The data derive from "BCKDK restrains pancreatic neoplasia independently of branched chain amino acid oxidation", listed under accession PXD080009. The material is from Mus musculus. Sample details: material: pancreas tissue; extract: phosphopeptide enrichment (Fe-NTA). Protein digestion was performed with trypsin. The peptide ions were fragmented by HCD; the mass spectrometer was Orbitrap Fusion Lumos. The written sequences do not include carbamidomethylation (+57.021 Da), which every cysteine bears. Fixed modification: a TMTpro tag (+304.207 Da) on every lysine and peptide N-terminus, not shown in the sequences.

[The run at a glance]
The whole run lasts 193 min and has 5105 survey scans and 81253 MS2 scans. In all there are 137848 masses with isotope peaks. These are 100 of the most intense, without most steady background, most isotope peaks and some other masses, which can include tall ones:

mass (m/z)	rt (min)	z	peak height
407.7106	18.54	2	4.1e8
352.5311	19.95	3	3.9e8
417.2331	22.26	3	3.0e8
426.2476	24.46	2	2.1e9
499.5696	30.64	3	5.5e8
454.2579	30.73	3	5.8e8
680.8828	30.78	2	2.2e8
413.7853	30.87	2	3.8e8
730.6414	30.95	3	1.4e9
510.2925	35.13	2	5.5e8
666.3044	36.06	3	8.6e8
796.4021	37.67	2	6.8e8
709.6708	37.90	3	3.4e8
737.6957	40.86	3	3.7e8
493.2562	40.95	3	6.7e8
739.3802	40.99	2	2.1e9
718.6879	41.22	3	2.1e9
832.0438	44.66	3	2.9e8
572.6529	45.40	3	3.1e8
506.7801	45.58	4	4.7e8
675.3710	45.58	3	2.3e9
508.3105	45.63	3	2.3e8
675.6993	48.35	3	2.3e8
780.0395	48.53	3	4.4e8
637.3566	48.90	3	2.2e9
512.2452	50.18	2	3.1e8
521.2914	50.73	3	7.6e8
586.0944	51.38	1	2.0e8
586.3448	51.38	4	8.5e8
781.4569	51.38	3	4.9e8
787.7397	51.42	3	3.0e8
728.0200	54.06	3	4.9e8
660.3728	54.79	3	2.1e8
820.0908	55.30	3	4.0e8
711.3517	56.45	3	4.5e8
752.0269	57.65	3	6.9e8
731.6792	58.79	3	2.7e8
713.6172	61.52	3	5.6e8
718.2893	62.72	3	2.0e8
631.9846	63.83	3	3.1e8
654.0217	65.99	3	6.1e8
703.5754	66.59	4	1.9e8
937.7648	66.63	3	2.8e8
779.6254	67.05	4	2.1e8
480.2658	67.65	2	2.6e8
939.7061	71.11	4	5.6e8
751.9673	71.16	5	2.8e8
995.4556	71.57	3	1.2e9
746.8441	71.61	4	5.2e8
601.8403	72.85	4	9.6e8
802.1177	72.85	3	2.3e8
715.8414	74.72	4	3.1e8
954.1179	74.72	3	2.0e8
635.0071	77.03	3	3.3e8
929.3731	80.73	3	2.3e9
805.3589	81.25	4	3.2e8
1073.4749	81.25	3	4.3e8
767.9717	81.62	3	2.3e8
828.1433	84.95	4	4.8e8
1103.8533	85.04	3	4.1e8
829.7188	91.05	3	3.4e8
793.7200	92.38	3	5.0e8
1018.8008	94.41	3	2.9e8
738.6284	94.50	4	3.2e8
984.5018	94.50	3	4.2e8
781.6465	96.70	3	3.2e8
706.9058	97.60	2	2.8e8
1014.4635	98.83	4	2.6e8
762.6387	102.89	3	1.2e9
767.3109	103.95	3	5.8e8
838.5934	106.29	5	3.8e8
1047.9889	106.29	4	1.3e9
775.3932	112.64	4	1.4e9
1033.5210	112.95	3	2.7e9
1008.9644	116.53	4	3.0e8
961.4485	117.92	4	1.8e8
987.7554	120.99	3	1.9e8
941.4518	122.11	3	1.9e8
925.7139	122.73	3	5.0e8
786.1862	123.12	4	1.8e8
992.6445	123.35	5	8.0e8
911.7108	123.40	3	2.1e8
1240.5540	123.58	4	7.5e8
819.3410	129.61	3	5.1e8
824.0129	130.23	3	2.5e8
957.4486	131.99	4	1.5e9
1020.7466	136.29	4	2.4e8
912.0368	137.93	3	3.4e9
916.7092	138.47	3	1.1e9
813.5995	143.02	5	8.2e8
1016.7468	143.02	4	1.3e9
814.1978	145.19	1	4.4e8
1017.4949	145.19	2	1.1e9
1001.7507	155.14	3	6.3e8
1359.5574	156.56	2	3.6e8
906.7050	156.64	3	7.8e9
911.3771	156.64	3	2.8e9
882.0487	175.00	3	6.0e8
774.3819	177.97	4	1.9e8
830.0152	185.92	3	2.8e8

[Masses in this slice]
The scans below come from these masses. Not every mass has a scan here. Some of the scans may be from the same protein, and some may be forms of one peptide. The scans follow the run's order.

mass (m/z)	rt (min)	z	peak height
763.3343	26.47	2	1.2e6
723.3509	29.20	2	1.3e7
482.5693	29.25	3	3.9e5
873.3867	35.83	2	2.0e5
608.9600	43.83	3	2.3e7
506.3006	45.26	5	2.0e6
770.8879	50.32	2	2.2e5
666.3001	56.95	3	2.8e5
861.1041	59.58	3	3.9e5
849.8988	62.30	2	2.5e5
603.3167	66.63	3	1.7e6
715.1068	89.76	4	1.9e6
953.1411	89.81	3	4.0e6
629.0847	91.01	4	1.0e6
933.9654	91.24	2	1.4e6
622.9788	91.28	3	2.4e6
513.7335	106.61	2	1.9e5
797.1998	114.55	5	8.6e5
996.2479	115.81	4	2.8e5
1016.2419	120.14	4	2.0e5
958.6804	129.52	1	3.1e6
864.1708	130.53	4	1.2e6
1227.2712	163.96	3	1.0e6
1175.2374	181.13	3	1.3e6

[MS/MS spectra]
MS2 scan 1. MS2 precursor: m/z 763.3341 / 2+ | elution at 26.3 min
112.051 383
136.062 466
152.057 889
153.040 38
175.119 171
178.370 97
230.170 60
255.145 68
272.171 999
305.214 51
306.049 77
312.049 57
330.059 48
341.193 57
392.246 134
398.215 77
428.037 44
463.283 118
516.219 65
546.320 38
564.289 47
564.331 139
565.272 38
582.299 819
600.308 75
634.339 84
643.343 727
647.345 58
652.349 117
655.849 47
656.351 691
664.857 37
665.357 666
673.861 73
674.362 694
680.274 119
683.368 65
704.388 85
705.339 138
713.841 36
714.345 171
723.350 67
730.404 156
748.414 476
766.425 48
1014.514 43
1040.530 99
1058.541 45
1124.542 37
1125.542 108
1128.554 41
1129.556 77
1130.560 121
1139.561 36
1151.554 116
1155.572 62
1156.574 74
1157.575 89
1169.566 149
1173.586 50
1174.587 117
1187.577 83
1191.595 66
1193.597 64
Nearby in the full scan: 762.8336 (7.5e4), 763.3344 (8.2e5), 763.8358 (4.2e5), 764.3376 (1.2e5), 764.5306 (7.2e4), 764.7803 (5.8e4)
Fragment annotation: 175.119 -> y1, 255.145 -> y2-NH3, 272.171 -> y2, 305.214 -> intact tag, 341.193 -> y3-H3PO4, 392.246 -> b1, 398.215 -> y4-H3PO4, 463.283 -> b2, 546.320 -> b3-H2O, 564.331 -> b3, 582.299 -> y6-H3PO4, 680.274 -> y6, 714.345 -> precursor-H3PO4++, 748.414 -> b5-H3PO4
Peptide: SATTT[+79.9663]PSGS[+79.9663]PR
Certainty: 0.90
Alternative assignments: SATT[+79.9663]TPSGS[+79.9663]PR 0.10
Protein: AP2 associated kinase 1 (Aak1, A0A571BDM4)

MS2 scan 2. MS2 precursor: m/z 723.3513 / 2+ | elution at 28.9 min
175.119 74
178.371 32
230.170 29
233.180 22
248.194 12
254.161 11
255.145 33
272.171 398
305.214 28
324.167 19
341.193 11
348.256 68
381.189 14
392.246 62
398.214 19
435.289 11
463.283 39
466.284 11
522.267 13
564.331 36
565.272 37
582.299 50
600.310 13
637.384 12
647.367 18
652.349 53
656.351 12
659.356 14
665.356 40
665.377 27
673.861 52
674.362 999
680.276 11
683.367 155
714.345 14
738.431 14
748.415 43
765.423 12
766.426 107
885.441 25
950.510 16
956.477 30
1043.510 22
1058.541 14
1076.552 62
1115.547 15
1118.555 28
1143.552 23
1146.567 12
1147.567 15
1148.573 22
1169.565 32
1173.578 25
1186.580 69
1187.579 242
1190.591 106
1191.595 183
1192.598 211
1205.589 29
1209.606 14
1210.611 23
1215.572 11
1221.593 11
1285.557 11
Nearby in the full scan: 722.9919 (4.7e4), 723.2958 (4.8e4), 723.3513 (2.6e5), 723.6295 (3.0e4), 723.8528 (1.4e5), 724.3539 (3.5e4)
Relative to scan 1, the neutral mass is about 79.97 Da lighter. Shared peaks include that scan's b1, b2, b3, y1, y2 and y6.
Fragment annotation: 175.119 -> y1, 254.161 -> y2-H2O, 255.145 -> y2-NH3, 272.171 -> y2, 305.214 -> intact tag, 341.193 -> y3-H3PO4, 392.246 -> b1, 398.214 -> y4-H3PO4, 435.289 -> a2, 463.283 -> b2, 564.331 -> b3, 582.299 -> y6-H3PO4, 637.384 -> a4, 647.367 -> b4-H2O, 665.377 -> b4, 674.362 -> precursor-H3PO4++, 680.276 -> y6, 714.345 -> precursor-H2O++, 738.431 -> a5, 748.415 -> b5-H2O, 766.426 -> b5, 885.441 -> y9-H3PO4, 950.510 -> b7, 956.477 -> y10-H3PO4, 1076.552 -> b9-H3PO4
Peptide: SATTTPSGS[+79.9663]PR
Certainty: 0.99
Protein: AP2 associated kinase 1 (Aak1, A0A571BDM4)

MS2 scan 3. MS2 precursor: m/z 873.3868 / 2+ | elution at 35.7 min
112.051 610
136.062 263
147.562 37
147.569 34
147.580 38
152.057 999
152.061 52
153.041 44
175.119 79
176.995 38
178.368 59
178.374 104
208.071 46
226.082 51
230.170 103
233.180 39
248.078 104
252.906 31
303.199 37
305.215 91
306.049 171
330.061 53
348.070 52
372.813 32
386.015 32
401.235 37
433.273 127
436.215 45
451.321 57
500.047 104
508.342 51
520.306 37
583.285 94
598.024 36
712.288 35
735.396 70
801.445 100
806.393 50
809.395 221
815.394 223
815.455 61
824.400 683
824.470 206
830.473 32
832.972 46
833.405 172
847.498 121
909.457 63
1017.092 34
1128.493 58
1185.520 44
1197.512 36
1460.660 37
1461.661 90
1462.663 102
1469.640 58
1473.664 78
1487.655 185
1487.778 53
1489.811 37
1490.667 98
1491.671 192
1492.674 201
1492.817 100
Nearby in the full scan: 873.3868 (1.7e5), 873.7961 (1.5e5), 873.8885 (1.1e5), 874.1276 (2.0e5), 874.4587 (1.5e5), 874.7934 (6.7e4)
Fragment annotation: 175.119 -> y1, 305.215 -> intact tag, 433.273 -> b1, 436.215 -> y4, 520.306 -> b2, 583.285 -> y5, 735.396 -> b5, 824.400 -> precursor-H3PO4++, 909.457 -> b7, 1128.493 -> y12-H3PO4
Peptide: QSSGASSSS[+79.9663]FSSSR
Certainty: 0.50
Alternative assignments: QSSGASSS[+79.9663]SFSSSR 0.35; QSSGAS[+79.9663]SSSFSSSR 0.05; QSSGASS[+79.9663]SSFSSSR 0.05
Protein: ATP-dependent RNA helicase DDX3X (Ddx3x, Q62167)

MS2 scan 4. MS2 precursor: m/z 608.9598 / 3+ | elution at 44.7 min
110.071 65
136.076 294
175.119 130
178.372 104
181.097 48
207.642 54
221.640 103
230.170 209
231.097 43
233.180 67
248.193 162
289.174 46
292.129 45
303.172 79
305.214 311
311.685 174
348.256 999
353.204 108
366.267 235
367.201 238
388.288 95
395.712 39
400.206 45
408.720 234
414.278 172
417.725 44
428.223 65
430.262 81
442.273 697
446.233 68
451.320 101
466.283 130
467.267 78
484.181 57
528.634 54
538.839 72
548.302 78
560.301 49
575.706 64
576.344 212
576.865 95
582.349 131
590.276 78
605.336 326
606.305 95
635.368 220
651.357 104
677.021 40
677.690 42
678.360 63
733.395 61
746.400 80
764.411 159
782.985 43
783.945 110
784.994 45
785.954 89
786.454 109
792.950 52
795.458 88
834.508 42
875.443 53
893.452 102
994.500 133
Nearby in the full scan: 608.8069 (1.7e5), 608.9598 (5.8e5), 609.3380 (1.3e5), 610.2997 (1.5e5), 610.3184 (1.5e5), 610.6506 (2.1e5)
Fragment annotation: 110.071 -> H immonium, 136.076 -> Y immonium, 221.640 -> b1++, 303.172 -> b2++, 305.214 -> intact tag, 367.201 -> b3++, 408.720 -> b4-H2O++, 414.278 -> a1, 417.725 -> b4++, 442.273 -> b1, 605.336 -> b2, 635.368 -> y3-H3PO4, 733.395 -> b3, 764.411 -> y4-H3PO4, 893.452 -> y5-H3PO4, 994.500 -> y6-H3PO4
Peptide: HYQTEEKS[+79.9663]D
Certainty: 0.99
Protein: General transcription factor IIF subunit 2 (Gtf2f2, Q8R0A0)

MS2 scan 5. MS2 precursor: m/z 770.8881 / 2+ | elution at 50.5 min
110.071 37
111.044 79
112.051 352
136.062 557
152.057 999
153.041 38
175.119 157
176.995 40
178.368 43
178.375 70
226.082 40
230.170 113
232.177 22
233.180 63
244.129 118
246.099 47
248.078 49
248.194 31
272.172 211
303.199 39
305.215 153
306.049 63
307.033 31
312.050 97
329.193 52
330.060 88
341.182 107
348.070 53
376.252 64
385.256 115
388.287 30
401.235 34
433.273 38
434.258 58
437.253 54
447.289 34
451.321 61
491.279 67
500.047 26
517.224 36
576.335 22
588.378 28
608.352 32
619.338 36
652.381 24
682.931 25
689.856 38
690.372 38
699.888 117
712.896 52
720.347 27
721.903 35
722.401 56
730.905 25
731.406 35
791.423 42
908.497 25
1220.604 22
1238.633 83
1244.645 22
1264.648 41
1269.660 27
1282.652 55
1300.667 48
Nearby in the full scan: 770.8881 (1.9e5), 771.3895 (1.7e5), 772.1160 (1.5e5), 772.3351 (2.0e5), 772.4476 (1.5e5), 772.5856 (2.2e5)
Fragment annotation: 175.119 -> y1, 305.215 -> intact tag, 376.252 -> b1, 385.256 -> y3, 491.279 -> b2, 619.338 -> b3, 652.381 -> y6-H3PO4, 690.372 -> b4, 721.903 -> precursor-H3PO4++, 722.401 -> precursor-H3PO4++ 13C, 791.423 -> b5
Peptide: ADQATPTS[+79.9663]PIR
Certainty: 0.70
Alternative assignments: ADQATPT[+79.9663]SPIR 0.05; anything else 0.25
Protein: Filamin-A (Flna, Q8BTM8), if the peptide is right

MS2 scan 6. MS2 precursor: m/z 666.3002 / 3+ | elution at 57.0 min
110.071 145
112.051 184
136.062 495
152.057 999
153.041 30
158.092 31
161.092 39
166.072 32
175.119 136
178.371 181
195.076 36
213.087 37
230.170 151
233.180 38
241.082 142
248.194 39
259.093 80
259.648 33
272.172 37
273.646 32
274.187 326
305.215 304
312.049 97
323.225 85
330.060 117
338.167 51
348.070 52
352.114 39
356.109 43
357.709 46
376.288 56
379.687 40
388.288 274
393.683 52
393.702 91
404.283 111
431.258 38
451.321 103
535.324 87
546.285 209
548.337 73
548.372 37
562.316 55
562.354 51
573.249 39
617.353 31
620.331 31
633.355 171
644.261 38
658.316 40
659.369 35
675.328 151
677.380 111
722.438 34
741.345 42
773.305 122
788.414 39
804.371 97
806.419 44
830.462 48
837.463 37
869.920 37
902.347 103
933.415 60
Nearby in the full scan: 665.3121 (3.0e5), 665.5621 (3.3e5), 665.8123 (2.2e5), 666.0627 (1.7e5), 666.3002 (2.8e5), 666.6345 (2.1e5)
Fragment annotation: 158.092 -> y1-NH3, 175.119 -> y1, 273.646 -> y4++, 305.215 -> intact tag, 338.167 -> y5++, 393.683 -> y6-H2O++, 546.285 -> y4, 675.328 -> y5, 804.371 -> y6
Peptide: AIS[+79.9663]GDLT[+79.9663]AEEELER
Certainty: 0.90
Protein: Voltage-dependent L-type calcium channel subunit alpha-1S (Cacna1s, Q02789)

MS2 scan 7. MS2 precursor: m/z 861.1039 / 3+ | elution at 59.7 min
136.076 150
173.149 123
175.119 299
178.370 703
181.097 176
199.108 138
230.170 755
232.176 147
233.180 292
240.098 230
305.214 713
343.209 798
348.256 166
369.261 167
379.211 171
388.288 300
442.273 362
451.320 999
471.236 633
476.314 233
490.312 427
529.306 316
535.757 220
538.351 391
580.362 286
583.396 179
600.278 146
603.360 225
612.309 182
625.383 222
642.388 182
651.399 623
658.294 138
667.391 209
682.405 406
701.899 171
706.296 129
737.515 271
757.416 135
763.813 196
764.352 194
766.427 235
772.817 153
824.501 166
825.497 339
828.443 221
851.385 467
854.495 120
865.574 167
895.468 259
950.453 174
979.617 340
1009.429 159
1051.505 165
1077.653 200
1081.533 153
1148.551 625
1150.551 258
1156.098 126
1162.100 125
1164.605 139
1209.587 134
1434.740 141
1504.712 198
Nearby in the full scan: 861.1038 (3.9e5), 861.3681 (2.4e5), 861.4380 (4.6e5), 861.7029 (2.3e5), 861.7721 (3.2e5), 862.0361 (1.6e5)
Fragment annotation: 305.214 -> intact tag, 369.261 -> b1++, 451.320 -> y1, 490.312 -> b3++, 580.362 -> y2, 603.360 -> b5++, 651.399 -> y3, 667.391 -> b6++, 701.899 -> b7-H3PO4++, 737.515 -> b1, 766.427 -> y4, 828.443 -> precursor-H3PO4+++, 865.574 -> b2, 895.468 -> y5, 979.617 -> b3, 1081.533 -> y7, 1150.551 -> y8-H3PO4, 1504.712 -> y11-H3PO4
Peptide: KQNPEQS[+79.9663]ADEDAEK
Certainty: 0.99
Protein: Eukaryotic translation initiation factor 3 subunit C (Eif3c, Q8R1B4)

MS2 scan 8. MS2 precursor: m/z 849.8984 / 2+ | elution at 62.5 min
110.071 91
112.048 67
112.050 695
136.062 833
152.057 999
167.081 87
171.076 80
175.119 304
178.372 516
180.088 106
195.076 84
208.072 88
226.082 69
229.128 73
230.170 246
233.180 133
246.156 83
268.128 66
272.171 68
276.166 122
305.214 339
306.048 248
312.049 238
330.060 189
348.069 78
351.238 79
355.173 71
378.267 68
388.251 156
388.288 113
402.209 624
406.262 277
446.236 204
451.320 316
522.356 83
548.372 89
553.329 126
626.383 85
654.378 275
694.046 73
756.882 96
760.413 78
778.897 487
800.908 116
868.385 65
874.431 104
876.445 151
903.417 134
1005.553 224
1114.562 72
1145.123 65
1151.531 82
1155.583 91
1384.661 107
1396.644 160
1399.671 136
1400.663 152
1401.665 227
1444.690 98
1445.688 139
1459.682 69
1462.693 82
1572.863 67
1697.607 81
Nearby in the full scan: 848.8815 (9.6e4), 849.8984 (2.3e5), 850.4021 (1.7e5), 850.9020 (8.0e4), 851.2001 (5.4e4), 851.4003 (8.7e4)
Fragment annotation: 175.119 -> y1, 276.166 -> y2, 305.214 -> intact tag, 378.267 -> a1, 406.262 -> b1, 446.236 -> y4-H3PO4, 553.329 -> b2, 626.383 -> a3, 654.378 -> b3, 800.908 -> precursor-H3PO4++, 1155.583 -> b8
Peptide: TFTPSTTDTS[+79.9663]TR
Certainty: 0.75
Alternative assignments: TFTPSTTDT[+79.9663]STR 0.15
Protein: C5a anaphylatoxin chemotactic receptor 1 (C5ar1, P30993)

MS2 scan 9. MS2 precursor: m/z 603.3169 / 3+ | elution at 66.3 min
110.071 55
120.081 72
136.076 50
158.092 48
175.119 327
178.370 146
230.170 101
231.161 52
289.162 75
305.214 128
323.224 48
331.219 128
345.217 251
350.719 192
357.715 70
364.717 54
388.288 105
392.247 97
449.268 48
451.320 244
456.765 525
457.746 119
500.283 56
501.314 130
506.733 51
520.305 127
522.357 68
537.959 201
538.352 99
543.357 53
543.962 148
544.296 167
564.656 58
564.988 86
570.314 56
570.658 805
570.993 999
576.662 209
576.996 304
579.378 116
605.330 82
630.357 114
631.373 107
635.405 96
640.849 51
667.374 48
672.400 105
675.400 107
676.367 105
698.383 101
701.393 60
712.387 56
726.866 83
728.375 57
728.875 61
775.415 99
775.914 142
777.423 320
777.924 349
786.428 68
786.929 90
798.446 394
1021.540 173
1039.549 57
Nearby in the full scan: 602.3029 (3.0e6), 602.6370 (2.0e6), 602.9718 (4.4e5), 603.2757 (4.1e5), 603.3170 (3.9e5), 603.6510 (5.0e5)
Fragment annotation: 158.092 -> y1-NH3, 175.119 -> y1, 231.161 -> b1++, 305.214 -> intact tag, 345.217 -> b3++, 456.765 -> b6-H3PO4++, 501.314 -> y5, 543.357 -> b2-NH3, 570.658 -> precursor-H3PO4+++, 570.993 -> precursor-H3PO4+++ 13C, 605.330 -> b9-H3PO4++, 630.357 -> y6, 640.849 -> b10-H3PO4++, 672.400 -> b3-NH3, 676.367 -> b11-H3PO4++, 701.393 -> y7, 798.446 -> y8, 1021.540 -> y11-H3PO4
Peptide: RVEPGS[+79.9663]PAEAAALR
Certainty: 0.99
Protein: Na(+)/H(+) exchange regulatory cofactor NHE-RF2 (Nherf2, Q9JHL1)

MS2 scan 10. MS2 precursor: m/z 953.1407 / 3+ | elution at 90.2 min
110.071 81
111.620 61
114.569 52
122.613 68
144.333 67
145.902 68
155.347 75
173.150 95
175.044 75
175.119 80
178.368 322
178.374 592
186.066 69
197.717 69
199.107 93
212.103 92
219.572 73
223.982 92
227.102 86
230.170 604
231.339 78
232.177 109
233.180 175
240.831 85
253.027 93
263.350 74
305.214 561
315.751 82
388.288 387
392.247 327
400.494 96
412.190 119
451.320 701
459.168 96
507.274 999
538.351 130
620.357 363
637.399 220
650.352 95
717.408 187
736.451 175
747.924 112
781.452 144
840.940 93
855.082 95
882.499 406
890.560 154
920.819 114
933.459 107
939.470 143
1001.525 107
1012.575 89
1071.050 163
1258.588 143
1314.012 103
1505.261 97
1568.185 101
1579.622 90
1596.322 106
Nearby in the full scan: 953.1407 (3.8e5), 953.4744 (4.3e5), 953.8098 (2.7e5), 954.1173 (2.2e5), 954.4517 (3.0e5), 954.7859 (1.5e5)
Fragment annotation: 305.214 -> intact tag, 392.247 -> b1, 451.320 -> y1, 507.274 -> b2, 620.357 -> b3, 637.399 -> y2, 717.408 -> b4, 882.499 -> y5, 939.470 -> b12-H3PO4++
Peptide: SDLPGS[+79.9663]EKDNEDGSTWK
Certainty: 0.90
Protein: Na(+)/H(+) exchange regulatory cofactor NHE-RF2 (Nherf2, Q9JHL1)

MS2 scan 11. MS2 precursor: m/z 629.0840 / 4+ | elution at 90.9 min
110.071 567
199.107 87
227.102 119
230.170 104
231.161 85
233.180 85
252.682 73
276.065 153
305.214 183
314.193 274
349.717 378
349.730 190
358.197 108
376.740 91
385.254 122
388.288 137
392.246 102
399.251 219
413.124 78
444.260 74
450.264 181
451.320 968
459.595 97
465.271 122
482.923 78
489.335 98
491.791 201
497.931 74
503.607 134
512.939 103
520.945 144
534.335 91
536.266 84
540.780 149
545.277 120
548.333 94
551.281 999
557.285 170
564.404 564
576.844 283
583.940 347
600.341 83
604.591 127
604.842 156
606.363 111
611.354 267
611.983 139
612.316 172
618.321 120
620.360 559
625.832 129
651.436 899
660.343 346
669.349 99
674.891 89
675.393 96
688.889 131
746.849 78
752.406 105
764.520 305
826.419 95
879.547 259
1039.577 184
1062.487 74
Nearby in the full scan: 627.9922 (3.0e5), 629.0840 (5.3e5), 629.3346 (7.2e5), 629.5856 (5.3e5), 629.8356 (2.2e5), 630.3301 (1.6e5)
Fragment annotation: 110.071 -> H immonium, 231.161 -> b1++, 276.065 -> internal CD, 305.214 -> intact tag, 349.717 -> b4-H3PO4++, 399.251 -> b5-H3PO4++, 413.124 -> internal HCD, 451.320 -> y1, 491.791 -> b7-H3PO4++, 540.780 -> b7++, 548.333 -> b8-H3PO4++, 564.404 -> y2, 576.844 -> b9-H3PO4++, 583.940 -> b13+++, 604.591 -> precursor-H3PO4++++, 604.842 -> precursor-H3PO4++++ 13C, 620.360 -> b10-H3PO4++, 625.832 -> b9++, 651.436 -> y3, 660.343 -> b10-H2O++, 669.349 -> b10++, 688.889 -> b11-H3PO4++, 764.520 -> y4, 826.419 -> b13-H3PO4++, 879.547 -> y5, 1039.577 -> y6
Peptide: RAPS[+79.9663]VANIGSHCDLSLK
Certainty: 0.99
Protein: Filamin-A (Flna, Q8BTM8)

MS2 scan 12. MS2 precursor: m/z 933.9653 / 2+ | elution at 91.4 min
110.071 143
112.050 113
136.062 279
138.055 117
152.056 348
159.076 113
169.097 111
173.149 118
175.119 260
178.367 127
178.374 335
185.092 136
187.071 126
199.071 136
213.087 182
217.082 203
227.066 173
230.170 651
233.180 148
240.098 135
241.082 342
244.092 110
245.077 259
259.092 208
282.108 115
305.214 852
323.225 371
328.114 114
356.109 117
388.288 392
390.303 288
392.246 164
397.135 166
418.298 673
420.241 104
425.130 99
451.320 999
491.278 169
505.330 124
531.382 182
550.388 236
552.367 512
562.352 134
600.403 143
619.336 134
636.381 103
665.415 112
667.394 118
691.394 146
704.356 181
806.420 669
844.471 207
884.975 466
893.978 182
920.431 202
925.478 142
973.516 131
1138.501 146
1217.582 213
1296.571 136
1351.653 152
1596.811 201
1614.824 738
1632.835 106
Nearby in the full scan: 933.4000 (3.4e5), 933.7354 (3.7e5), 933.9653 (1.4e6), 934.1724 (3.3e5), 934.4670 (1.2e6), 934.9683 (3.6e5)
Fragment annotation: 305.214 -> intact tag, 390.303 -> a1, 418.298 -> b1, 451.320 -> y1, 531.382 -> b2, 552.367 -> y2, 600.403 -> b3-H3PO4, 667.394 -> y3, 844.471 -> b5-H3PO4, 884.975 -> precursor-H3PO4++, 925.478 -> y5, 973.516 -> b6-H3PO4, 1217.582 -> b8-H3PO4, 1351.653 -> y9-H3PO4
Peptide: LLS[+79.9663]EDEEDTK
Certainty: 0.99
Protein: Eukaryotic translation initiation factor 3 subunit C (Eif3c, Q8R1B4)

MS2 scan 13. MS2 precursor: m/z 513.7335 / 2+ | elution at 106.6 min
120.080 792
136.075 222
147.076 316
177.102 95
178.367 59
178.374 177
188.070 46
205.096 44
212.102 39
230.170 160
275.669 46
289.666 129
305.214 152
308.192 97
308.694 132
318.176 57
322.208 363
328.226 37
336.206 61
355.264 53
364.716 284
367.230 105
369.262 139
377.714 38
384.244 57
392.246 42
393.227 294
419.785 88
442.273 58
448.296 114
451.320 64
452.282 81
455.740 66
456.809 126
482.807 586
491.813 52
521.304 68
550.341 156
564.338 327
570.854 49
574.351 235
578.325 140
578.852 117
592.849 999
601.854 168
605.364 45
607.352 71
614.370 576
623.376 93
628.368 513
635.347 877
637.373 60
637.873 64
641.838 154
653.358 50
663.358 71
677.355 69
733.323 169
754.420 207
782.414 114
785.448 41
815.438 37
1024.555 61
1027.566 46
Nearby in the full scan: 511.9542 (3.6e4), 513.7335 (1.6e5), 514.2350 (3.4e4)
Fragment annotation: 120.080 -> F immonium, 147.076 -> y2, 305.214 -> intact tag, 452.282 -> b1, 521.304 -> b2-H3PO4, 578.325 -> b3-H3PO4, 635.347 -> b4-H3PO4, 733.323 -> b4, 782.414 -> b5-H3PO4
Peptide: FS[+79.9663]GGFGA
Certainty: 0.99
Protein: ATP-dependent RNA helicase DDX3X (Ddx3x, Q62167) (or a close relative)

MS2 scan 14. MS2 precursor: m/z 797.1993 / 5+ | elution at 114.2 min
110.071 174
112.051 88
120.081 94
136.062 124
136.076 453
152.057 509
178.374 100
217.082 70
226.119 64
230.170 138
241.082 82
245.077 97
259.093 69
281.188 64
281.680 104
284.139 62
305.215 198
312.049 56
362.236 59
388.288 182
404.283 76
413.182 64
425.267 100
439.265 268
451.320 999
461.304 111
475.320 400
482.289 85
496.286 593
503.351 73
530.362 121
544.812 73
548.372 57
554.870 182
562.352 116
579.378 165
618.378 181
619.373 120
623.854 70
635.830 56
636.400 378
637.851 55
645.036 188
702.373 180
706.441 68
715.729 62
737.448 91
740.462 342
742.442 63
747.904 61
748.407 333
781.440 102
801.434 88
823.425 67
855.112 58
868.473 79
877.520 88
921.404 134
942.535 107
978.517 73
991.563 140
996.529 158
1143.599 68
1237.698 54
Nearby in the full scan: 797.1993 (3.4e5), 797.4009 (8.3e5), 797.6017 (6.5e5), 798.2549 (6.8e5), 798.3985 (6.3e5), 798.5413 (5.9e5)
Fragment annotation: 110.071 -> H immonium, 217.082 -> internal DT, 281.680 -> y2-NH3++, 284.139 -> internal PW, 305.215 -> intact tag, 362.236 -> b1, 413.182 -> internal PWE, 439.265 -> b6++, 451.320 -> y1, 475.320 -> b2, 496.286 -> b7++, 530.362 -> internal PK, 544.812 -> b8++, 562.352 -> y2-NH3, 579.378 -> y2, 619.373 -> y3-NH3, 636.400 -> y3, 637.851 -> b9++, 645.036 -> b12+++, 702.373 -> b10++, 715.729 -> b14+++, 737.448 -> y4, 740.462 -> b5, 742.442 -> internal PKPD, 801.434 -> b16+++, 877.520 -> b6, 942.535 -> internal PWEPK, 978.517 -> y7-H2O, 991.563 -> b7, 996.529 -> y7
Peptide: GLPPAHNPWEPKPDWACS[+79.9663]GSLGSDTGQK
Certainty: 0.50
Alternative assignments: GLPPAHNPWEPKPDWACSGS[+79.9663]LGSDTGQK 0.50
Protein: Na(+)/H(+) exchange regulatory cofactor NHE-RF2 (Nherf2, Q9JHL1)

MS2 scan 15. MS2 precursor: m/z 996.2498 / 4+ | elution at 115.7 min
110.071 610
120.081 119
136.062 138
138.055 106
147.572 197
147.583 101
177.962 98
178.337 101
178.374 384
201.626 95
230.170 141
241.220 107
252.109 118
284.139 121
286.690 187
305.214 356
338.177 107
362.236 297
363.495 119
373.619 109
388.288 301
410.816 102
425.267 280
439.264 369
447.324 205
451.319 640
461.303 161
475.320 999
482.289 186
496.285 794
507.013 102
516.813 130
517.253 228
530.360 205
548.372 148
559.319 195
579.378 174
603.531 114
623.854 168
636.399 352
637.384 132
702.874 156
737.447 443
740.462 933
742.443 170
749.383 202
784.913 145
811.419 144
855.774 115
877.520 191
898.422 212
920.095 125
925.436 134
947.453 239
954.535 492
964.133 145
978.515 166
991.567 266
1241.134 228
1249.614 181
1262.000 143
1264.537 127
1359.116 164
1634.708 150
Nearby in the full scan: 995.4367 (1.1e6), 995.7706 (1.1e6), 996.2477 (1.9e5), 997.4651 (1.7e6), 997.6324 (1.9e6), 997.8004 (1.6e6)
Fragment annotation: 110.071 -> H immonium, 252.109 -> internal HN, 284.139 -> internal PW, 305.214 -> intact tag, 362.236 -> b1, 439.264 -> b6++, 447.324 -> a2, 451.319 -> y1, 475.320 -> b2, 496.285 -> b7++, 517.253 -> internal PPAHN, 530.360 -> internal PK, 579.378 -> y2, 636.399 -> y3, 737.447 -> y4, 740.462 -> b5, 742.443 -> internal PKPD, 877.520 -> b6, 978.515 -> y7-H3PO4, 991.567 -> b7, 1241.134 -> y18-H3PO4++, 1634.708 -> y13-NH3
Peptide: GLPPAHNPWEPKPDWACSGSLGS[+79.9663]DTGQK
Certainty: 0.75
Alternative assignments: GLPPAHNPWEPKPDWACSGS[+79.9663]LGSDTGQK 0.10; GLPPAHNPWEPKPDWACS[+79.9663]GSLGSDTGQK 0.05
Protein: Na(+)/H(+) exchange regulatory cofactor NHE-RF2 (Nherf2, Q9JHL1)

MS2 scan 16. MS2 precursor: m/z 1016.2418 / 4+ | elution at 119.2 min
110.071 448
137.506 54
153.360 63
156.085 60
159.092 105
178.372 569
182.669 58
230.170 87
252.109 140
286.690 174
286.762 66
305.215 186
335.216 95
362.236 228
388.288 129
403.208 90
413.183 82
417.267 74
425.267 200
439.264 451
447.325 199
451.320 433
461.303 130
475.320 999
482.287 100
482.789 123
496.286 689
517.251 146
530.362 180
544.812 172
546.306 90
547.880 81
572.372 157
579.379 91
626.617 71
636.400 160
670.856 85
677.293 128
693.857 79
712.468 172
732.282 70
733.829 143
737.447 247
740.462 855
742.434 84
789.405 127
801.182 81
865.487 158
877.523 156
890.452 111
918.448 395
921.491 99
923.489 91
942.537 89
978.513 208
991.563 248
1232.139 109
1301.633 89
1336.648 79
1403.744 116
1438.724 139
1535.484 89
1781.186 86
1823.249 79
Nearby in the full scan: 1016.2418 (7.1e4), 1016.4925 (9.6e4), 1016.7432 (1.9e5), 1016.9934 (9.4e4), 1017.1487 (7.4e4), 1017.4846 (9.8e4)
Fragment annotation: 110.071 -> H immonium, 159.092 -> W immonium, 252.109 -> internal HN, 305.215 -> intact tag, 362.236 -> b1, 403.208 -> internal PPAH, 413.183 -> internal PWE, 439.264 -> b6++, 447.325 -> a2, 451.320 -> y1, 475.320 -> b2, 496.286 -> b7++, 517.251 -> internal PPAHN, 530.362 -> internal PK, 544.812 -> b8++, 546.306 -> y8-H3PO4++, 572.372 -> b3, 579.379 -> y2, 636.400 -> y3, 693.857 -> b10-NH3++, 712.468 -> a5, 737.447 -> y4, 740.462 -> b5, 877.523 -> b6, 921.491 -> y6-H3PO4, 942.537 -> internal PWEPK, 978.513 -> y7-H3PO4, 991.563 -> b7, 1403.744 -> b10
Peptide: GLPPAHNPWEPKPDWACSGS[+79.9663]LGS[+79.9663]DTGQK
Certainty: 0.50
Alternative assignments: GLPPAHNPWEPKPDWACS[+79.9663]GSLGS[+79.9663]DTGQK 0.50
Protein: Na(+)/H(+) exchange regulatory cofactor NHE-RF2 (Nherf2, Q9JHL1)

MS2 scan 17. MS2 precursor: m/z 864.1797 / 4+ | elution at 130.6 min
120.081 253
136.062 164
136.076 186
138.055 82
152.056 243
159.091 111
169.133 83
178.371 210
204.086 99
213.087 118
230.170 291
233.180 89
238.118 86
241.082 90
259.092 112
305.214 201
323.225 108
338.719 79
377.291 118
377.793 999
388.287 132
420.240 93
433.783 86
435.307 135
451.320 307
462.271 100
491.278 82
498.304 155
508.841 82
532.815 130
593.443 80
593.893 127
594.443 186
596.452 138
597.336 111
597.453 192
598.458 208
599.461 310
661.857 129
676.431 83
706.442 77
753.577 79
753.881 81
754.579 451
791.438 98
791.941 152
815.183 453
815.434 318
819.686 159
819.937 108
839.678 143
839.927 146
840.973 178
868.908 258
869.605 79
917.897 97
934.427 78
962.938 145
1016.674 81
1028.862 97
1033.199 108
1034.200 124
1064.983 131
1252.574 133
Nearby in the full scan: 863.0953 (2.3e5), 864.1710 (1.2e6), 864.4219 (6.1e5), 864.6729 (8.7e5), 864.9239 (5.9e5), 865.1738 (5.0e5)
Fragment annotation: no assignments
Peptide: none found

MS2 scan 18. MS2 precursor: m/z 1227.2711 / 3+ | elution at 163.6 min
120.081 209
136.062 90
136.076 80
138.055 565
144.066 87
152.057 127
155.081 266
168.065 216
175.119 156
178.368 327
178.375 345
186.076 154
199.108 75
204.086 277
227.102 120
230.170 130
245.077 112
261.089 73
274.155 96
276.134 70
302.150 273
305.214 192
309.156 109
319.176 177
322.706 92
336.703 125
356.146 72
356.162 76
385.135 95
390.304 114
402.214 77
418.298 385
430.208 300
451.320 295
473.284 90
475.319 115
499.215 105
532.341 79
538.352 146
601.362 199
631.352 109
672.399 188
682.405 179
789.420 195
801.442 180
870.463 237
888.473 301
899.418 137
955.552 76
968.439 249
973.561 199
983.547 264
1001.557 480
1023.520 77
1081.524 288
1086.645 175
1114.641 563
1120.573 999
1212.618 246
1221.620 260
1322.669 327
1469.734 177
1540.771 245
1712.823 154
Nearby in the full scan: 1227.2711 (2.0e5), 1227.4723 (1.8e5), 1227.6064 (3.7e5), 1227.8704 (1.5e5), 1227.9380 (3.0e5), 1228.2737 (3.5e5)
Fragment annotation: 120.081 -> F immonium, 155.081 -> internal PG, 175.119 -> y1, 199.108 -> internal PT, 276.134 -> internal FQ, 302.150 -> internal PGF, 305.214 -> intact tag, 390.304 -> a1, 418.298 -> b1, 430.208 -> internal PGFQ, 473.284 -> y4, 475.319 -> b2, 499.215 -> internal PTQGD, 532.341 -> b3, 601.362 -> b4-H3PO4, 631.352 -> y6, 672.399 -> b5-H3PO4, 789.420 -> y8, 801.442 -> b6-H3PO4, 888.473 -> b7-H3PO4, 899.418 -> b6, 968.439 -> b7-H2O, 1001.557 -> b8-H3PO4, 1023.520 -> y10, 1081.524 -> b8-H2O, 1114.641 -> b9-H3PO4, 1120.573 -> y11, 1212.618 -> b9, 1221.620 -> y12, 1322.669 -> y13, 1469.734 -> y14, 1540.771 -> y15, 1712.823 -> y17
Peptide: LGGS[+79.9663]AESLIPGFQPTQGDAFTTPSFSAGTGLQR
Certainty: 0.99
Protein: AP2 associated kinase 1 (Aak1, A0A571BDM4)

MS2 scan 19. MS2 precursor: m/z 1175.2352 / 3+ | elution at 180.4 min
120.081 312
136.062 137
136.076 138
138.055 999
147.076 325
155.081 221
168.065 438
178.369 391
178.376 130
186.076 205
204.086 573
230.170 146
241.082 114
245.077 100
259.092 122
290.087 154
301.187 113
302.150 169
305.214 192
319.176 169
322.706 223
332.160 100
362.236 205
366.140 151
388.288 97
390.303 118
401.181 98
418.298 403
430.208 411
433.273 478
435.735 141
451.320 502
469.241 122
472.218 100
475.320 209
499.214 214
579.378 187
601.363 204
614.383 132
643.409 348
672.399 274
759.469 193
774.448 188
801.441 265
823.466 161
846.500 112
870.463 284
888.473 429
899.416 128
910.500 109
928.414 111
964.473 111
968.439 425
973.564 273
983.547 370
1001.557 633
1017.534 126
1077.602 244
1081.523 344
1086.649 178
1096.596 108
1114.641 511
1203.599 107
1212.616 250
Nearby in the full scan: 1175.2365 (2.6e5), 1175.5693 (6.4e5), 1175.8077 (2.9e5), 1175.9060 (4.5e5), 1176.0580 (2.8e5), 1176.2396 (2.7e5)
Against scan 18, the neutral mass is about 156.11 Da lighter. Shared peaks include that scan's b1, b2, b6 and b9. Shifted by that mass: that scan's y11 to 964.473 (y10 here).
Fragment annotation: 120.081 -> F immonium, 147.076 -> y1, 302.150 -> internal PGF, 305.214 -> intact tag, 332.160 -> internal PSF, 390.303 -> a1, 418.298 -> b1, 430.208 -> internal PGFQ, 475.320 -> b2, 499.214 -> internal PTQGD, 601.363 -> b4-H3PO4, 672.399 -> b5-H3PO4, 801.441 -> b6-H3PO4, 888.473 -> b7-H3PO4, 899.416 -> b6, 964.473 -> y10, 968.439 -> b7-H2O, 1001.557 -> b8-H3PO4, 1081.523 -> b8-H2O, 1114.641 -> b9-H3PO4, 1212.616 -> b9
Peptide: LGGS[+79.9663]AESLIPGFQPTQGDAFTTPSFSAGTGLQ
Certainty: 0.85
Alternative assignments: anything else 0.15
Protein: AP2 associated kinase 1 (Aak1, A0A571BDM4)

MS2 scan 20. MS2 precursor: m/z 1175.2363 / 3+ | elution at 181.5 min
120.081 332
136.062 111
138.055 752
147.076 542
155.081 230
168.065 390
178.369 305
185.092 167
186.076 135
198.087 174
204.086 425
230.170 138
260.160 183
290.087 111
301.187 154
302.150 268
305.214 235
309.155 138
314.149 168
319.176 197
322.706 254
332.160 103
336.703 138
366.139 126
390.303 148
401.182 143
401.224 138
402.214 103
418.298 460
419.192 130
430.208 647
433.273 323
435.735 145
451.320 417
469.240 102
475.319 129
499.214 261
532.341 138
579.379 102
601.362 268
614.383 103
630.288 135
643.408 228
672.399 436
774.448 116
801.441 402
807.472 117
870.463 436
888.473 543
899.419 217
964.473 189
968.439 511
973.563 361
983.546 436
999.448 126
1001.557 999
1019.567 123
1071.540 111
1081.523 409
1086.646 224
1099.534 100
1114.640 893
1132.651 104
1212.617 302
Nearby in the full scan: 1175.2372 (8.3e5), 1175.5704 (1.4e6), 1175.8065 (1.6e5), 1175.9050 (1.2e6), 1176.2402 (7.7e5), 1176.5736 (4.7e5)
The same precursor as scan 19. The peaks in common include scan 19's b1, b2, b6, b9, y1 and y10.
Fragment annotation: 120.081 -> F immonium, 147.076 -> y1, 155.081 -> internal PG, 185.092 -> internal PS, 260.160 -> y2, 302.150 -> internal PGF, 305.214 -> intact tag, 314.149 -> internal PSF-H2O, 332.160 -> internal PSF, 390.303 -> a1, 418.298 -> b1, 419.192 -> internal PSFS, 430.208 -> internal PGFQ, 475.319 -> b2, 499.214 -> internal PTQGD, 532.341 -> b3, 601.362 -> b4-H3PO4, 672.399 -> b5-H3PO4, 801.441 -> b6-H3PO4, 888.473 -> b7-H3PO4, 899.419 -> b6, 964.473 -> y10, 968.439 -> b7-H2O, 1001.557 -> b8-H3PO4, 1071.540 -> a8, 1081.523 -> b8-H2O, 1099.534 -> b8, 1114.640 -> b9-H3PO4, 1212.617 -> b9
Peptide: LGGS[+79.9663]AESLIPGFQPTQGDAFTTPSFSAGTGLQ
Certainty: 0.90
Protein: AP2 associated kinase 1 (Aak1, A0A571BDM4)

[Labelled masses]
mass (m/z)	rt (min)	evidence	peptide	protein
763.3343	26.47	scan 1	SATTT[+79.9663]PSGS[+79.9663]PR (site uncertain)	Aak1
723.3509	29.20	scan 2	SATTTPSGS[+79.9663]PR	Aak1
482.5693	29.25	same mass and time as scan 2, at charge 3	SATTTPSGS[+79.9663]PR	Aak1
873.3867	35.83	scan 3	QSSGASSSS[+79.9663]FSSSR (site uncertain)	Ddx3x
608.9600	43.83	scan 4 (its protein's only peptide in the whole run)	HYQTEEKS[+79.9663]D	Gtf2f2 (rests on one peptide)
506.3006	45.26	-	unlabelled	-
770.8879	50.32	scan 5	ADQATPTS[+79.9663]PIR (uncertain)	Flna, if the peptide is right
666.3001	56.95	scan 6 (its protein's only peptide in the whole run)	AIS[+79.9663]GDLT[+79.9663]AEEELER	Cacna1s (rests on one peptide)
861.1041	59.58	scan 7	KQNPEQS[+79.9663]ADEDAEK	Eif3c
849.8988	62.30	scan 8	TFTPSTTDTS[+79.9663]TR (site uncertain)	C5ar1
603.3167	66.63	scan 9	RVEPGS[+79.9663]PAEAAALR	Nherf2
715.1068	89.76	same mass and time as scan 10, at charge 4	SDLPGS[+79.9663]EKDNEDGSTWK	Nherf2
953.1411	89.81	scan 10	SDLPGS[+79.9663]EKDNEDGSTWK	Nherf2
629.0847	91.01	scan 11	RAPS[+79.9663]VANIGSHCDLSLK	Flna
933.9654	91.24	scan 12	LLS[+79.9663]EDEEDTK	Eif3c
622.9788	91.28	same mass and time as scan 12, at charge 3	LLS[+79.9663]EDEEDTK	Eif3c
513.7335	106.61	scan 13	FS[+79.9663]GGFGA	Ddx3x (or a close relative)
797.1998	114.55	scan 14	GLPPAHNPWEPKPDWACS[+79.9663]GSLGSDTGQK (site uncertain)	Nherf2
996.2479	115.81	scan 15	GLPPAHNPWEPKPDWACSGSLGS[+79.9663]DTGQK (site uncertain)	Nherf2
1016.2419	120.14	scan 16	GLPPAHNPWEPKPDWACSGS[+79.9663]LGS[+79.9663]DTGQK (site uncertain)	Nherf2
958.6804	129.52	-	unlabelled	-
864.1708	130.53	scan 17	unlabelled	-
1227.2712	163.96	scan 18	LGGS[+79.9663]AESLIPGFQPTQGDAFTTPSFSAGTGLQR	Aak1
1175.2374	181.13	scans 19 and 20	LGGS[+79.9663]AESLIPGFQPTQGDAFTTPSFSAGTGLQ	Aak1

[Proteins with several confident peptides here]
- Scans 1, 2, 18, 19 and 20: 3 peptides of AP2 associated kinase 1 (Aak1, A0A571BDM4). These scans cover residues 132-142 and 190-222 of its 237 residues.
- Scans 3 and 13: 2 peptides of ATP-dependent RNA helicase DDX3X (Ddx3x, Q62167). These scans cover residues 593-599 and 604-617 of its 662 residues. 1 of the peptides could also come from a close relative.
- Scans 7 and 12: 2 peptides of Eukaryotic translation initiation factor 3 subunit C (Eif3c, Q8R1B4). These scans cover residues 37-46 and 160-173 of its 911 residues.
- Scans 9, 10, 14, 15 and 16: 3 peptides of Na(+)/H(+) exchange regulatory cofactor NHE-RF2 (Nherf2, Q9JHL1). These scans cover residues 38-51, 111-138 and 275-291 of its 337 residues.